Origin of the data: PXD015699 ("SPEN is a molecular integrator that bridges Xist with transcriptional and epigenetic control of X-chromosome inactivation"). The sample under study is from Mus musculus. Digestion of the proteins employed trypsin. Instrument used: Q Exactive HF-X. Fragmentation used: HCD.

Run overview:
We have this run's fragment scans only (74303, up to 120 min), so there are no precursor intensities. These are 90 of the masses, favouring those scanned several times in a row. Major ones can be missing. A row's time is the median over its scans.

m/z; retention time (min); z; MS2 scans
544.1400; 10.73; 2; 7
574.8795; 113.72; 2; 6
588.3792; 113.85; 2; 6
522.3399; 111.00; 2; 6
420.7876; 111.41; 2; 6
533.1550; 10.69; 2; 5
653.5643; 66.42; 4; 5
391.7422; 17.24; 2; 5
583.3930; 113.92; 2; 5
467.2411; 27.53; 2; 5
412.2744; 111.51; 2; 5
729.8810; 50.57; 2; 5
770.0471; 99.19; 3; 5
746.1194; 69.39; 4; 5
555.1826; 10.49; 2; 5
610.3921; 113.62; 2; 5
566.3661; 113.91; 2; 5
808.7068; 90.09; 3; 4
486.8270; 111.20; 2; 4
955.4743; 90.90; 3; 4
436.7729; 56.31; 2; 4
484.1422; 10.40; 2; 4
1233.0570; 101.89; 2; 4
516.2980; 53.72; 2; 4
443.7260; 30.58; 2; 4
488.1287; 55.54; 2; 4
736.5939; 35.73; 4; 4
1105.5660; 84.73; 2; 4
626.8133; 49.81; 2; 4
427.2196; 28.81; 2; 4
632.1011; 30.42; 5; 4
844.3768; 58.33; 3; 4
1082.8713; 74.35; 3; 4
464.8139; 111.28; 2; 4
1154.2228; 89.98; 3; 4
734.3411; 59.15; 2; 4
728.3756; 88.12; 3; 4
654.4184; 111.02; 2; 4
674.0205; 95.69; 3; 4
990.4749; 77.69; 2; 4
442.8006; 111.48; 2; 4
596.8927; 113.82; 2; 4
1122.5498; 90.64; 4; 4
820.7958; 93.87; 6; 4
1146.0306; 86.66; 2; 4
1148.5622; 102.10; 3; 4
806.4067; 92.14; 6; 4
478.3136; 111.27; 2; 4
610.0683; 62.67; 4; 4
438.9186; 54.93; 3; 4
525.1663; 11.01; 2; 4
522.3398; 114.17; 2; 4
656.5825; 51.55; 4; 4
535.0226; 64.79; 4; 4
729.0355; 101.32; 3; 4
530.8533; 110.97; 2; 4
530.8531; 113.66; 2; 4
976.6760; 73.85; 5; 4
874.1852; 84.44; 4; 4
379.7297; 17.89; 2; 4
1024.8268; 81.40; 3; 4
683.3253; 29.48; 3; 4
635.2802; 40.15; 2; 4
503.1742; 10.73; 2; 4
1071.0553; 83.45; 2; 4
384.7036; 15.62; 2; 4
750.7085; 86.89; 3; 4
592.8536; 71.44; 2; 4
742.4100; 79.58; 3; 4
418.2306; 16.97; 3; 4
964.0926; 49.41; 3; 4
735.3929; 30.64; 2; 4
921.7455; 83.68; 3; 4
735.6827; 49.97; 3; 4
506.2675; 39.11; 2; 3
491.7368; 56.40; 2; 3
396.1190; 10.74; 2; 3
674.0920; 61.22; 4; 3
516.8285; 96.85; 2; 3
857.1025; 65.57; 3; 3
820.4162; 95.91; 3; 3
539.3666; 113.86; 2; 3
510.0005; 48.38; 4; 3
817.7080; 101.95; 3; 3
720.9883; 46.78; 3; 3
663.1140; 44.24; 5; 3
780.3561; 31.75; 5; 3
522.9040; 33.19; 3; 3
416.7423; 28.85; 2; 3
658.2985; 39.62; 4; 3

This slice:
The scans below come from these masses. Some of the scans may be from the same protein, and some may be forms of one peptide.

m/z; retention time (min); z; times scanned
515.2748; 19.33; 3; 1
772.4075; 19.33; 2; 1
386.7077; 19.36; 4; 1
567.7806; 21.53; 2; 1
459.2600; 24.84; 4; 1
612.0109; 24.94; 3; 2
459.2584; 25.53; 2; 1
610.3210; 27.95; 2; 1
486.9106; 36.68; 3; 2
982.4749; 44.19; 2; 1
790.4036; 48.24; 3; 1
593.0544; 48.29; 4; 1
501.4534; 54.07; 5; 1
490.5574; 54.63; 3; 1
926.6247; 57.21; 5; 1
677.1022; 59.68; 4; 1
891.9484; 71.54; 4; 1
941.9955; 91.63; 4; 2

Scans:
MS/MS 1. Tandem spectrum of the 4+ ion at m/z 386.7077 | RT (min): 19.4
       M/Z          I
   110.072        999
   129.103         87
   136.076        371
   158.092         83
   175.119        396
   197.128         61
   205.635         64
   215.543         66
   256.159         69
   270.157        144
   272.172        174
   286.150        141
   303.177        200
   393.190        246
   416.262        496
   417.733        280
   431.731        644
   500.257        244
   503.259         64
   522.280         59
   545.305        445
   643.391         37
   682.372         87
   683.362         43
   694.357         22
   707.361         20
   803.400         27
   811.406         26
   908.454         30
Ions assigned: 175.119 y1 +R; 303.177 y2 +Q; 416.262 y3 +L; 545.305 y4 +E; 811.406 y6 +EH; 908.454 y7 +P; 503.259 y8²⁺ +P; 694.357 y11²⁺ +PRE; 205.635 b3²⁺ +RPR; 270.157 b4²⁺ +E; 431.731 b7²⁺ +PPE; 500.257 b8²⁺ +H; 158.092 y1-NH3; 286.150 y2-NH3; 522.280 b4-NH3; 110.072 imm(H)
Peptide: RPREPPEHELQR
Probability: 99%
Other possibilities: none found

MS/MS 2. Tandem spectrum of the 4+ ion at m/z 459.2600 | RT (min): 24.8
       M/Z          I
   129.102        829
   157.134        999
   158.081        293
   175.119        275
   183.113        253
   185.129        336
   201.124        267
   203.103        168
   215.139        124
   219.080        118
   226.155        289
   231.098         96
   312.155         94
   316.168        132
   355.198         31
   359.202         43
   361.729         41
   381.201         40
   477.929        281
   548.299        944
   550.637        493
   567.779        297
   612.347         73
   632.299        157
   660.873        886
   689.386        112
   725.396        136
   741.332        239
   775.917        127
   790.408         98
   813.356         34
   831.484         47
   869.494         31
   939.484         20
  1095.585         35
Ions assigned: 175.119 y1 +R; 359.202 y3 +PS; 869.494 y7; 1095.585 y9 +PE; 548.299 y9²⁺; 612.347 y10²⁺ +K; 660.873 y11²⁺ +P; 725.396 y12²⁺ +E; 775.917 y13²⁺ +T; 550.637 y14³⁺ +V; 185.129 b2 +AI; 157.134 a2; 183.113 int VT-H2O; 201.124 int VT; 203.103 int TE-CO; 226.155 int PK; 231.098 int TE; 355.198 int EPK
Peptide: AIVTEPKPEKPERPSR
Probability: 99%
Other possibilities: none found

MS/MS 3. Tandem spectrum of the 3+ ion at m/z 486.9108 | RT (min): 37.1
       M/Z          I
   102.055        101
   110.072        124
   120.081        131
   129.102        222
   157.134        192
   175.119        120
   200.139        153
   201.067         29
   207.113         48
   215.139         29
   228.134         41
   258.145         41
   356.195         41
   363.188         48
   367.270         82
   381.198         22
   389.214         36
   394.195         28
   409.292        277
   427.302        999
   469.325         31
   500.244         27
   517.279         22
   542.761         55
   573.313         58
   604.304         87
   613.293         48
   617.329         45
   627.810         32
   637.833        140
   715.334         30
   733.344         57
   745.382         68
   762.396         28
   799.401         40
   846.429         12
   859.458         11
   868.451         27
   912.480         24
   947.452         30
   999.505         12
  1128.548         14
Ions assigned: 389.214 y3 +NQK; 604.304 y5 +SQ; 733.344 y6 +E; 846.429 y7 +L; 228.134 b2 +NL; 356.195 b3 +Q; 613.293 b5 +QE; 129.102 y1-H2O; 258.145 y2-NH3; 500.244 y4-NH3; 715.334 y6-H2O; 200.139 a2; 102.055 imm(E)
Peptide: NLQQELESQNQK
Probability: 99%
Other possibilities: none found

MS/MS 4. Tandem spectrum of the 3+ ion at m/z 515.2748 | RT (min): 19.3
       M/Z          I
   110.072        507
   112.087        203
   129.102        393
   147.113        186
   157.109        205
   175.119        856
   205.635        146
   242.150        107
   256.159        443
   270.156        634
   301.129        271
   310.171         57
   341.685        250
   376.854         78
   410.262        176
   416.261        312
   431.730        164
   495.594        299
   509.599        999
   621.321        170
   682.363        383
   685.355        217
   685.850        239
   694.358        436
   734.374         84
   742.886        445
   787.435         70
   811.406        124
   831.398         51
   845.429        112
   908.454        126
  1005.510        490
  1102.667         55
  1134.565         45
The same neutral mass as scan 1, at another charge and at about the same time. Shared peaks include that scan's b3²⁺, b4²⁺, b7²⁺, y1, y3, y6, y7 and y11²⁺.
Ions assigned: 175.119 y1 +R; 416.261 y3 +LQ; 682.363 y5 +HE; 341.685 y5²⁺; 811.406 y6 +E; 908.454 y7 +P; 1005.510 y8 +P; 694.358 y11²⁺ +PRE; 410.262 b3 +RPR; 205.635 b3²⁺; 270.156 b4²⁺ +E; 431.730 b7²⁺ +PPE; 621.321 b10²⁺ +HEL; 685.355 b11²⁺ +Q; 157.109 y1-H2O; 685.850 y11-NH3²⁺; 310.171 b5-NH3²⁺; 845.429 b7-NH3; 509.599 prec-NH3³⁺; 242.150 int LQ; 110.072 imm(H); 112.087 imm(R-NH3)
Peptide: RPREPPEHELQR
Probability: 99%
Other possibilities: none found

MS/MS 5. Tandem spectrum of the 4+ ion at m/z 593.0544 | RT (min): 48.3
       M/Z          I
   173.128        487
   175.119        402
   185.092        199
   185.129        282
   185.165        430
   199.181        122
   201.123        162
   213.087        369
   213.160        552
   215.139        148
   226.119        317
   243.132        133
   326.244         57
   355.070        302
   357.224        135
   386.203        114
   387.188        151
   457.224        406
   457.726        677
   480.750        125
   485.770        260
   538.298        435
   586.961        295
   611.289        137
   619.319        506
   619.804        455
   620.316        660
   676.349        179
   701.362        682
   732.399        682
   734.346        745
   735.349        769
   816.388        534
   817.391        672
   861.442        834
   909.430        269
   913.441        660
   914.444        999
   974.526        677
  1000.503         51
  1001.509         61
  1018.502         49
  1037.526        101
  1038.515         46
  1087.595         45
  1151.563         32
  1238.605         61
Ions assigned: 909.430 y7; 1037.526 y8 +K; 1151.563 y9 +N; 1238.605 y10 +S; 619.804 y10²⁺; 676.349 y11²⁺ +L; 185.129 b2 +AL; 386.203 y3-H2O; 387.188 y3-NH3; 611.289 y10-NH3²⁺; 1000.503 b9-H2O; 1038.515 b18-H2O²⁺; 1001.509 b9-H2O isotope
Peptide: ALLKEFDNSLSNKENYVQEK
Probability: 90%
Other possibilities: none found
Probable co-eluting peptide: SLRFDDKPDYSYLR, charge 3, m/z 592.30; its peaks: 175.119 y1; 201.123 b2; 357.224 b3; 538.298 y4; 619.319 b5; 701.362 y5; 734.346 b6; 816.388 y6; 913.441 y7

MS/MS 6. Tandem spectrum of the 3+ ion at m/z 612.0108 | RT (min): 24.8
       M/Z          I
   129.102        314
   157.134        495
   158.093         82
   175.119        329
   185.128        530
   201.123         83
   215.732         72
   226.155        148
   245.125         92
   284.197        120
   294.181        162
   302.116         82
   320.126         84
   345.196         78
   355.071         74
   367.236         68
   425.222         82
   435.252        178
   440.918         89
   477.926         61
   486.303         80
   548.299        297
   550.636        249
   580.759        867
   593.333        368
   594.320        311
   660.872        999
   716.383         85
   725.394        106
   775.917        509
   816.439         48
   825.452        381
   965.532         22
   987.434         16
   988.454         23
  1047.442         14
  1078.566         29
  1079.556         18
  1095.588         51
The same neutral mass as scan 2, at another charge and at about the same time. Recurring here: scan 2's b2, y1, y9, y9²⁺, y11²⁺, y12²⁺, y13²⁺ and y14³⁺.
Ions assigned: 175.119 y1 +R; 435.252 y7²⁺; 1095.588 y9 +PE; 548.299 y9²⁺; 660.872 y11²⁺ +PK; 725.394 y12²⁺ +E; 775.917 y13²⁺ +T; 825.452 y14²⁺ +V; 550.636 y14³⁺; 185.128 b2 +AI; 284.197 b3 +V; 965.532 b9; 158.093 y1-NH3; 245.125 y2-NH3; 1078.566 y9-NH3; 716.383 y12-H2O²⁺; 816.439 y14-H2O²⁺; 367.236 b4-H2O; 593.333 b6-H2O; 157.134 a2; 201.123 int VT; 226.155 int PK
Peptide: AIVTEPKPEKPERPSR
Probability: 90%
Other possibilities: none found

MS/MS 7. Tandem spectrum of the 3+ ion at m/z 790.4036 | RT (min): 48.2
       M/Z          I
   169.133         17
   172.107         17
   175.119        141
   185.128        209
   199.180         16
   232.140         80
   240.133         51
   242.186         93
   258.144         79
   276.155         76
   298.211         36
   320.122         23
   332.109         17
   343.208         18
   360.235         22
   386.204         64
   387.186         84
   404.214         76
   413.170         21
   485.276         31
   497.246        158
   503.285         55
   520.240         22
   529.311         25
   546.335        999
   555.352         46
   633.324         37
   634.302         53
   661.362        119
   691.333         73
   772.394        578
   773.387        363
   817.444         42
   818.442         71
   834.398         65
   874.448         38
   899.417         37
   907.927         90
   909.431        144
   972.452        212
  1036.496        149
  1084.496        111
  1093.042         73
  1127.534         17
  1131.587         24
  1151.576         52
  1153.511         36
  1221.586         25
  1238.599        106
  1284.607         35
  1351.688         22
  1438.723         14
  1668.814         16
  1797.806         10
Same neutral mass as scan 5, in a different charge state and at about the same time. The peaks in common include that scan's b2, y7, y9 and y10.
Ions assigned: 276.155 y2 +EK; 404.214 y3 +Q; 503.285 y4 +V; 909.431 y7 +ENY; 1151.576 y9 +NK; 1238.599 y10 +S; 1351.688 y11 +L; 1438.723 y12 +S; 834.398 y14²⁺ +DN; 907.927 y15²⁺ +F; 972.452 y16²⁺ +E; 1036.496 y17²⁺ +K; 691.333 y17³⁺; 1093.042 y18²⁺ +L; 185.128 b2 +AL; 298.211 b3 +L; 555.352 b5 +KE; 817.444 b7 +FD; 258.144 y2-H2O; 386.204 y3-H2O; 387.186 y3-NH3; 485.276 y4-H2O; 1221.586 y10-NH3; 1797.806 y15-NH3; 899.417 y15-NH3²⁺; 520.240 int KEFD
Peptide: ALLKEFDNSLSNKENYVQEK
Probability: 99%
Other possibilities: none found

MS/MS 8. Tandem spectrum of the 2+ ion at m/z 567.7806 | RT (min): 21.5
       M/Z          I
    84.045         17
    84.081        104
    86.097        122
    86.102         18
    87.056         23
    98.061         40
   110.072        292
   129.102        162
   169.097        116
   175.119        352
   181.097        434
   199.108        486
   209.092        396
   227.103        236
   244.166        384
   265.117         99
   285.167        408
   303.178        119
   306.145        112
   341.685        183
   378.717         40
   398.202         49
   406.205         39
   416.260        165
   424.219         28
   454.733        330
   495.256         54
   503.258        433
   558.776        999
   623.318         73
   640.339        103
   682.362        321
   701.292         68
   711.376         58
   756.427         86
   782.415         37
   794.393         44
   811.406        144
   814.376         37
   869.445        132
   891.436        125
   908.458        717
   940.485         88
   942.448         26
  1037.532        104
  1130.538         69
Relative to scan 1, the neutral mass is about 409.26 Da lighter. The peaks in common include that scan's y1, y2, y3, y6, y7 and y8²⁺.
Ions assigned: 175.119 y1 +R; 303.178 y2 +Q; 416.260 y3 +L; 682.362 y5 +HE; 341.685 y5²⁺; 811.406 y6 +E; 406.205 y6²⁺; 908.458 y7 +P; 454.733 y7²⁺; 503.258 y8²⁺ +P; 227.103 b2 +EP; 285.167 y2-H2O; 891.436 y7-NH3; 209.092 b2-H2O; 306.145 b3-H2O; 701.292 b6-H2O; 814.376 b7-H2O; 199.108 a2; 558.776 prec-H2O²⁺; 84.045 imm(E-H2O); 86.097 imm(L/I); 110.072 imm(H)
Peptide: EPPEHELQR
Probability: 99%
Other possibilities: none found

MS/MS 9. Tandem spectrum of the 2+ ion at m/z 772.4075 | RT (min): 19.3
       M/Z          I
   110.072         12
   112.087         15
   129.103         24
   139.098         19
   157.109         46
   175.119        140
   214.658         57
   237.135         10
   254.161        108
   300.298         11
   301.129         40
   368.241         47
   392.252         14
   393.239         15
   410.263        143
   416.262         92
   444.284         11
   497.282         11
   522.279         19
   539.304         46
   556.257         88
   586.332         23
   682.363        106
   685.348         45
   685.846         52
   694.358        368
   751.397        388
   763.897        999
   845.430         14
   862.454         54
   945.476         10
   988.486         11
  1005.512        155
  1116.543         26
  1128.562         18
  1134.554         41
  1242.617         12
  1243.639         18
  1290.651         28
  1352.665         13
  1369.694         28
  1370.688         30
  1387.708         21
Same neutral mass as scan 1, in a different charge state and at about the same time. Shared peaks include scan 1's y1, y3 and y11²⁺.
Ions assigned: 175.119 y1 +R; 416.262 y3 +LQ; 682.363 y5 +HE; 1005.512 y8 +PPE; 1134.554 y9 +E; 1290.651 y10 +R; 1387.708 y11 +P; 694.358 y11²⁺; 254.161 b2 +RP; 410.263 b3 +R; 539.304 b4 +E; 862.454 b7 +PPE; 1128.562 b9 +HE; 1369.694 b11 +LQ; 685.348 b11²⁺; 157.109 y1-H2O; 988.486 y8-NH3; 1116.543 y9-H2O; 1370.688 y11-NH3; 685.846 y11-NH3²⁺; 237.135 b2-NH3; 392.252 b3-H2O; 393.239 b3-NH3; 522.279 b4-NH3; 845.430 b7-NH3; 1352.665 b11-NH3; 763.897 prec-NH3²⁺; 110.072 imm(H); 112.087 imm(R-NH3)
Peptide: RPREPPEHELQR
Probability: 99%
Other possibilities: none found

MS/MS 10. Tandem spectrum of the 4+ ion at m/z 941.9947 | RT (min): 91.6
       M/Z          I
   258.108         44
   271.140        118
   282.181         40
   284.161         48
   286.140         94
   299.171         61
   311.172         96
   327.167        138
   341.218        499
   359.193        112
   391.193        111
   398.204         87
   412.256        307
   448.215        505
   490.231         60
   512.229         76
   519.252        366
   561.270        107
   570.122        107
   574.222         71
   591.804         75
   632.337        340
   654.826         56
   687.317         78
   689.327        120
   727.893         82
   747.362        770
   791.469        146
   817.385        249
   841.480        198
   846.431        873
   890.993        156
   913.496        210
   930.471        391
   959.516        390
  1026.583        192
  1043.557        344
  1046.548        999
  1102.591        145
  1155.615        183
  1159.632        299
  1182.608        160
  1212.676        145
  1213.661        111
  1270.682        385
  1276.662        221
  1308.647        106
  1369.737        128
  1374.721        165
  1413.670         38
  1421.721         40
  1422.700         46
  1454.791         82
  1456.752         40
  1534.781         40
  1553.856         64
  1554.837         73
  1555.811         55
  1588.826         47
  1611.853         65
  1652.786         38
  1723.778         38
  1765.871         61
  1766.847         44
Ions assigned: 391.193 y3 +SER; 448.215 y4 +G; 519.252 y5 +A; 632.337 y6 +L; 747.362 y7 +D; 846.431 y8 +V; 959.516 y9 +L; 1046.548 y10 +S; 1159.632 y11 +L; 1374.721 y13 +SQ; 341.218 b3 +LVQ; 412.256 b4 +A; 1308.647 b13; 1421.721 b14 +L; 258.108 int QE; 282.181 int APL; 299.171 int VQA
Peptide: LVQAPLDADGDNVLQEKEQITISQLSLVDLAGSER
Probability: 90%
Other possibilities: none found
Probable co-eluting peptide: LKGVEEGTVLSVGGQVNLLIQQAMDPK, charge 3, m/z 941.85; its peaks: 359.193 y3; 490.231 y4; 561.270 y5; 689.327 y6; 817.385 y7; 913.496 b9; 930.471 y8; 1026.583 b10; 1043.557 y9; 1212.676 b12; 1270.682 y11; 1454.791 b15; 1553.856 b16; 1554.837 y14; 1611.853 y15

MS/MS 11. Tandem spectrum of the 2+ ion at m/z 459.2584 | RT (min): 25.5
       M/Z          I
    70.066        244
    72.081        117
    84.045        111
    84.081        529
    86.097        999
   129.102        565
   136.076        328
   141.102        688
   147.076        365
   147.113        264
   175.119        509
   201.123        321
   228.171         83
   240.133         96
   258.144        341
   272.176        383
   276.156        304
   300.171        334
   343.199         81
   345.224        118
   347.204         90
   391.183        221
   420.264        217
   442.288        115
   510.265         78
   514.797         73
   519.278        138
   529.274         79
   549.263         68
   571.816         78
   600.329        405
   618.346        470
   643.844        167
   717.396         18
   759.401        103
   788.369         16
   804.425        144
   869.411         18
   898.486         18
Ions assigned: 147.113 y1 +K; 276.156 y2 +E; 391.183 y3 +D; 519.278 y4 +K; 618.346 y5 +V; 804.425 y6 +W; 300.171 b2 +LW; 129.102 y1-H2O; 258.144 y2-H2O; 272.176 a2; 228.171 int VK; 343.199 int VKD; 529.274 int WVKD; 72.081 imm(V); 84.045 imm(E-H2O); 84.081 imm(K-NH3); 86.097 imm(L/I)
Peptide: LWVKDEK
Probability: 99%
Other possibilities: none found

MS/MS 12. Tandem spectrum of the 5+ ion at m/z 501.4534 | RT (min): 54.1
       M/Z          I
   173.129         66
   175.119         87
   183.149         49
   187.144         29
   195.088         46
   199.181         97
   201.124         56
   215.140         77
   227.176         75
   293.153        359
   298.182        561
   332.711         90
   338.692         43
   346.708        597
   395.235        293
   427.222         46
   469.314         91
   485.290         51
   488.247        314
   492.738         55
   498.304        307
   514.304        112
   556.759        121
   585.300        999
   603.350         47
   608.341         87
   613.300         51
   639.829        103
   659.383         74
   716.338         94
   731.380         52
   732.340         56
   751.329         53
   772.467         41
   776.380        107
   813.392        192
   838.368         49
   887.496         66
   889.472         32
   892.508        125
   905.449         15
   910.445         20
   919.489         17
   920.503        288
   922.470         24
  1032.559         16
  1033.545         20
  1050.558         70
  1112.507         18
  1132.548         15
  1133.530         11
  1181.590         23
Ions assigned: 659.383 y5; 772.467 y6 +I; 887.496 y7 +D; 1050.558 y8 +Y; 1181.590 y9 +M; 639.829 y10²⁺ +P; 613.300 b10²⁺; 215.140 a2
Peptide: LEQFRVAHEDPMYDIIRENK
Probability: 90%
Other possibilities: none found
Probable co-eluting peptide: DIRLPPPMPPSER, charge 3, m/z 502.27; its peaks: 175.119 y1; 488.247 y4; 498.304 b4; 585.300 y5; 716.338 y6; 813.392 y7; 910.445 y8; 920.503 b8

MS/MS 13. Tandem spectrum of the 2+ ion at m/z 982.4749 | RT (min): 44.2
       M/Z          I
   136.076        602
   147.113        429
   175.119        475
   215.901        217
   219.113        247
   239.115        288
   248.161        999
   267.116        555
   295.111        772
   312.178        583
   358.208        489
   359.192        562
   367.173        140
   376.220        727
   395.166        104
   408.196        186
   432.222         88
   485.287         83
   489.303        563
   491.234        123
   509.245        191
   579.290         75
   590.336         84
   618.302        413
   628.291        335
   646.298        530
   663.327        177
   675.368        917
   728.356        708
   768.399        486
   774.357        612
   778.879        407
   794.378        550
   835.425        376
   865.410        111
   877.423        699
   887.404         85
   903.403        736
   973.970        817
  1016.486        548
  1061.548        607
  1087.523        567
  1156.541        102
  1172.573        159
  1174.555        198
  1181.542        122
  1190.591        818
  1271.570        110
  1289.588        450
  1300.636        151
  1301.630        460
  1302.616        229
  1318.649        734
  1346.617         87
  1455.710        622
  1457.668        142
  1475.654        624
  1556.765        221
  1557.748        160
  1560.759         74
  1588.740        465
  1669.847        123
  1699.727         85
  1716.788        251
Ions assigned: 147.113 y1 +K; 248.161 y2 +T; 376.220 y3 +Q; 489.303 y4 +I; 675.368 y6 +GE; 877.423 y8 +SD; 1061.548 y10 +LA; 1190.591 y11 +E; 1318.649 y12 +Q; 1455.710 y13 +H; 728.356 y13²⁺; 1556.765 y14 +T; 778.879 y14²⁺; 1669.847 y15 +L; 835.425 y15²⁺; 295.111 b2 +YM; 408.196 b3 +L; 509.245 b4 +T; 646.298 b5 +H; 774.357 b6 +Q; 903.403 b7 +E; 1016.486 b8 +L; 1087.523 b9 +A; 1174.555 b10 +S; 1289.588 b11 +D; 1346.617 b12 +G; 1475.654 b13 +E; 1588.740 b14 +I; 1716.788 b15 +Q; 358.208 y3-H2O; 359.192 y3-NH3; 1172.573 y11-H2O; 1300.636 y12-H2O; 1301.630 y12-NH3; 491.234 b4-H2O; 628.291 b5-H2O; 1156.541 b10-H2O; 1271.570 b11-H2O; 267.116 a2; 618.302 a5; 973.970 prec-NH3²⁺; 239.115 int TH; 367.173 int THQ; 395.166 int HQE; 136.076 imm(Y)
Peptide: YMLTHQELASDGEIQTK
Probability: 99%
Other possibilities: none found

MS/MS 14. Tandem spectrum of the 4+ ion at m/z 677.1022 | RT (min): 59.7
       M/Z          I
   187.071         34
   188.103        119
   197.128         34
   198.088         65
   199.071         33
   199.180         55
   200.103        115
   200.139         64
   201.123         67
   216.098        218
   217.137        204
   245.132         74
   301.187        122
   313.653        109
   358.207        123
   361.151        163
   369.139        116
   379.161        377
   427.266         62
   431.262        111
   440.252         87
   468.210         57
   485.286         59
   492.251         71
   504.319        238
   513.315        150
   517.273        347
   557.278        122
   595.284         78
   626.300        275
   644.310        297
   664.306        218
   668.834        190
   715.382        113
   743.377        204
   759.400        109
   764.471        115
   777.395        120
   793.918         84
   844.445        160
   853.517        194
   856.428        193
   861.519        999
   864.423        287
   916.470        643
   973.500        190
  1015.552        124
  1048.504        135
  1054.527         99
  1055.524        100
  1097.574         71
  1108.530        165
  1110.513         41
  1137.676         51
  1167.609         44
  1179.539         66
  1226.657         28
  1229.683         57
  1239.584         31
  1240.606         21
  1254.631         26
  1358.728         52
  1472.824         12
Ions assigned: 517.273 y5; 759.400 y7 +EL; 1015.552 y9 +KQ; 1229.683 y11 +TL; 1358.728 y12 +E; 793.918 y14²⁺ +DI; 844.445 y15²⁺ +T; 1167.609 y21²⁺; 557.278 b6; 644.310 b7 +S; 743.377 b8 +V; 973.500 y17-NH3²⁺; 626.300 b7-H2O; 313.653 b7-H2O²⁺; 715.382 a8
Peptide: TRGGGQSVQFTDIETLKQELPTGSR
Probability: 90%
Other possibilities: none found
Probable co-eluting peptide: SQIHEPENLMPTQIIPGK, charge 3, m/z 678.02; its peaks: 216.098 b2; 301.187 y3; 595.284 b5; 853.517 y8; 1048.504 b9; 1179.539 b10

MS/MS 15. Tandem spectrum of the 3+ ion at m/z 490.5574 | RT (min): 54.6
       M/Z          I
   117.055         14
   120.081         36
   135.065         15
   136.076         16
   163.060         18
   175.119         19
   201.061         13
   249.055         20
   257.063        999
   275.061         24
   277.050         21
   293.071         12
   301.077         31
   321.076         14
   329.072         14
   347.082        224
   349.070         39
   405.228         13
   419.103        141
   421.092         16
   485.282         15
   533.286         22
Ions assigned: 175.119 y1 +R; 405.228 y3 +VM; 533.286 y4 +Q; 136.076 imm(Y)
Peptide: AEDYEESLQVMR
Probability: 90%
Other possibilities: none found

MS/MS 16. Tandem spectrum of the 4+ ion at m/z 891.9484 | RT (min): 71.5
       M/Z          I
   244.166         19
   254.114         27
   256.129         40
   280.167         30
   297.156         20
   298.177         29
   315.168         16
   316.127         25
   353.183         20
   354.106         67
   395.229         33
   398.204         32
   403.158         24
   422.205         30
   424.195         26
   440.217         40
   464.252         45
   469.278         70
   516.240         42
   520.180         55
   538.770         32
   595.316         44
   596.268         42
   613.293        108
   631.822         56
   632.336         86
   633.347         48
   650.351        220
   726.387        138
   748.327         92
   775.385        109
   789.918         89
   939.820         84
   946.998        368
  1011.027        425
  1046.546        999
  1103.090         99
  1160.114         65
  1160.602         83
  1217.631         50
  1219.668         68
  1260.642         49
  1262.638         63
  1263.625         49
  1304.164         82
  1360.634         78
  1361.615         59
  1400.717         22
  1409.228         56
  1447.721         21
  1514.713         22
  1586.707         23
Ions assigned: 633.347 y10²⁺; 789.918 y13²⁺ +GQQ; 946.998 y16²⁺ +ISN; 1011.027 y17²⁺ +Q; 1046.546 y18²⁺ +A; 1103.090 y19²⁺ +I; 1160.114 y20²⁺ +N; 1260.642 y22²⁺ +SN; 1304.164 y23²⁺ +S; 1409.228 y25²⁺ +PL; 939.820 y25³⁺; 354.106 b3 +SVS[+79.9663]; 748.327 b7; 395.229 y6-NH3²⁺; 1400.717 y25-NH3²⁺; 256.129 b3-H3PO4; 353.183 b4-H3PO4; 440.217 b5-H3PO4; 520.180 b5-H2O; 650.351 b7-H3PO4; 1262.638 b13-H3PO4; 280.167 int SPL-H2O; 297.156 int ISN-H2O; 298.177 int SPL; 315.168 int ISN; 316.127 int SNN; 403.158 int SSNN; 613.293 int PLSSNN
Peptide: SVS[+79.9663]PSPLPLSSNNIAQISNGQQLMSQPQLHRR
Probability: 70%
Other possibilities: S[+79.9663]VSPSPLPLSSNNIAQISNGQQLMSQPQLHRR (15%)
Same sequence; the site is what is uncertain.

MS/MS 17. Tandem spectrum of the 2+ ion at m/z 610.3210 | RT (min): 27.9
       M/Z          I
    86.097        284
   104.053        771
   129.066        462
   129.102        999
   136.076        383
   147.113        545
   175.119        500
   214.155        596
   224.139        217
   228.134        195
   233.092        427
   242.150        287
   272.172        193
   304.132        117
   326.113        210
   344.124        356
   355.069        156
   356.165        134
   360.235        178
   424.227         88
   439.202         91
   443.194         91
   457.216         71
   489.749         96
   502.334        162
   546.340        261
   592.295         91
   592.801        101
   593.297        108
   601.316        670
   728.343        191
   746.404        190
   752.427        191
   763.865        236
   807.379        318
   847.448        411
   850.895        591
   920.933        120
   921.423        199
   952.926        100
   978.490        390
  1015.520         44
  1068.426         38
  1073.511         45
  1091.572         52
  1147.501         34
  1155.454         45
Ions assigned: 147.113 y1 +K; 502.334 y4 +LNK; 746.404 y6 +ED; 847.448 y7 +T; 424.227 y7²⁺; 978.490 y8 +M; 489.749 y8²⁺; 1091.572 y9 +L; 242.150 b2 +QL; 129.102 y1-H2O; 224.139 b2-H2O; 356.165 b3-NH3; 214.155 a2; 601.316 prec-H2O²⁺; 228.134 int LN; 86.097 imm(L/I); 104.053 imm(M)
Peptide: QLMTEDLNKK
Probability: 99%
Other possibilities: none found

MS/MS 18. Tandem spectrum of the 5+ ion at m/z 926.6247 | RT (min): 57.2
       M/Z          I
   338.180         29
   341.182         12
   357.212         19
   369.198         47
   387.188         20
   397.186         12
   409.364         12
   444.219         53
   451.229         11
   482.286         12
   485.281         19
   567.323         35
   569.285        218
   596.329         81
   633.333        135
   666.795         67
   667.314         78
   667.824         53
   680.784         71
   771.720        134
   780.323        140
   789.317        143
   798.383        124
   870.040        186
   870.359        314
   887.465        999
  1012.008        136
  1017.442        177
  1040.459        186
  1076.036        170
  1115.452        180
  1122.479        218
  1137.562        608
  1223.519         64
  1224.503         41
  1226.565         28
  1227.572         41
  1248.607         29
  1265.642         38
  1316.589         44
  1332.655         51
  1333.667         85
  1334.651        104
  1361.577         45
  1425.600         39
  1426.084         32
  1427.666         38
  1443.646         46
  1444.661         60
Ions assigned: 369.198 y3 +GHR; 482.286 y4 +I; 596.329 y5 +N; 798.383 y7 +SD; 1137.562 y10 +PIE; 569.285 y10²⁺; 1265.642 y11 +K; 633.333 y11²⁺; 1076.036 y19²⁺; 1223.519 b10; 680.784 b11²⁺ +H; 789.317 b19³⁺; 870.040 b21³⁺ +LE; 1425.600 b23²⁺ +IE; 341.182 int DKP; 357.212 int LDK; 387.188 int ASLD
Peptide: FNEDRDFQGNHFDQYEEGHLEIEQASLDKPIESDNIGHR
Probability: 90%
Other possibilities: none found

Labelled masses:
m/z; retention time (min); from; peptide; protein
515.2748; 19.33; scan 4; RPREPPEHELQR; rp9
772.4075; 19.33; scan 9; RPREPPEHELQR; rp9
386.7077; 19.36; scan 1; RPREPPEHELQR; rp9
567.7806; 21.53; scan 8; EPPEHELQR; rp9
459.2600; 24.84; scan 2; AIVTEPKPEKPERPSR; Kif23
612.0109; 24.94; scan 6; AIVTEPKPEKPERPSR; Kif23
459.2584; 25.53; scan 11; LWVKDEK; Kif23
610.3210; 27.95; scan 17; QLMTEDLNKK; Kif23
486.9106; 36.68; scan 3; NLQQELESQNQK; Kif23
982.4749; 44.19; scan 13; YMLTHQELASDGEIQTK; Kif23
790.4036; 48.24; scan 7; ALLKEFDNSLSNKENYVQEK; Kif23
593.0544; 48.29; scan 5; ALLKEFDNSLSNKENYVQEK; Kif23
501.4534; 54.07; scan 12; LEQFRVAHEDPMYDIIRENK; rp9
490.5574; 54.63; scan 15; AEDYEESLQVMR; Kif23
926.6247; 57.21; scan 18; FNEDRDFQGNHFDQYEEGHLEIEQASLDKPIESDNIGHR; Gpatch8
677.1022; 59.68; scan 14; TRGGGQSVQFTDIETLKQELPTGSR; Kif23
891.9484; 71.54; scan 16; SVS[+79.9663]PSPLPLSSNNIAQISNGQQLMSQPQLHRR (site uncertain); Kif23
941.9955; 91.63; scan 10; LVQAPLDADGDNVLQEKEQITISQLSLVDLAGSER; Kif23

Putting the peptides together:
- Scans 1, 4, 8, 9 and 12: 3 peptides of Retinitis pigmentosa 9 protein homolog (rp9, P97762). These scans cover residues 9-20 and 122-141 of its 213 residues.
- Scans 2, 3, 5, 6, 7, 10, 11, 13, 14, 15, 16 and 17: 10 peptides of Kinesin-like protein KIF23 (Kif23, E9Q5G3). These scans cover residues 309-343, 417-428, 510-519, 525-544, 589-600, 645-651, 657-672, 683-714, 851-867 and 876-900 of its 953 residues.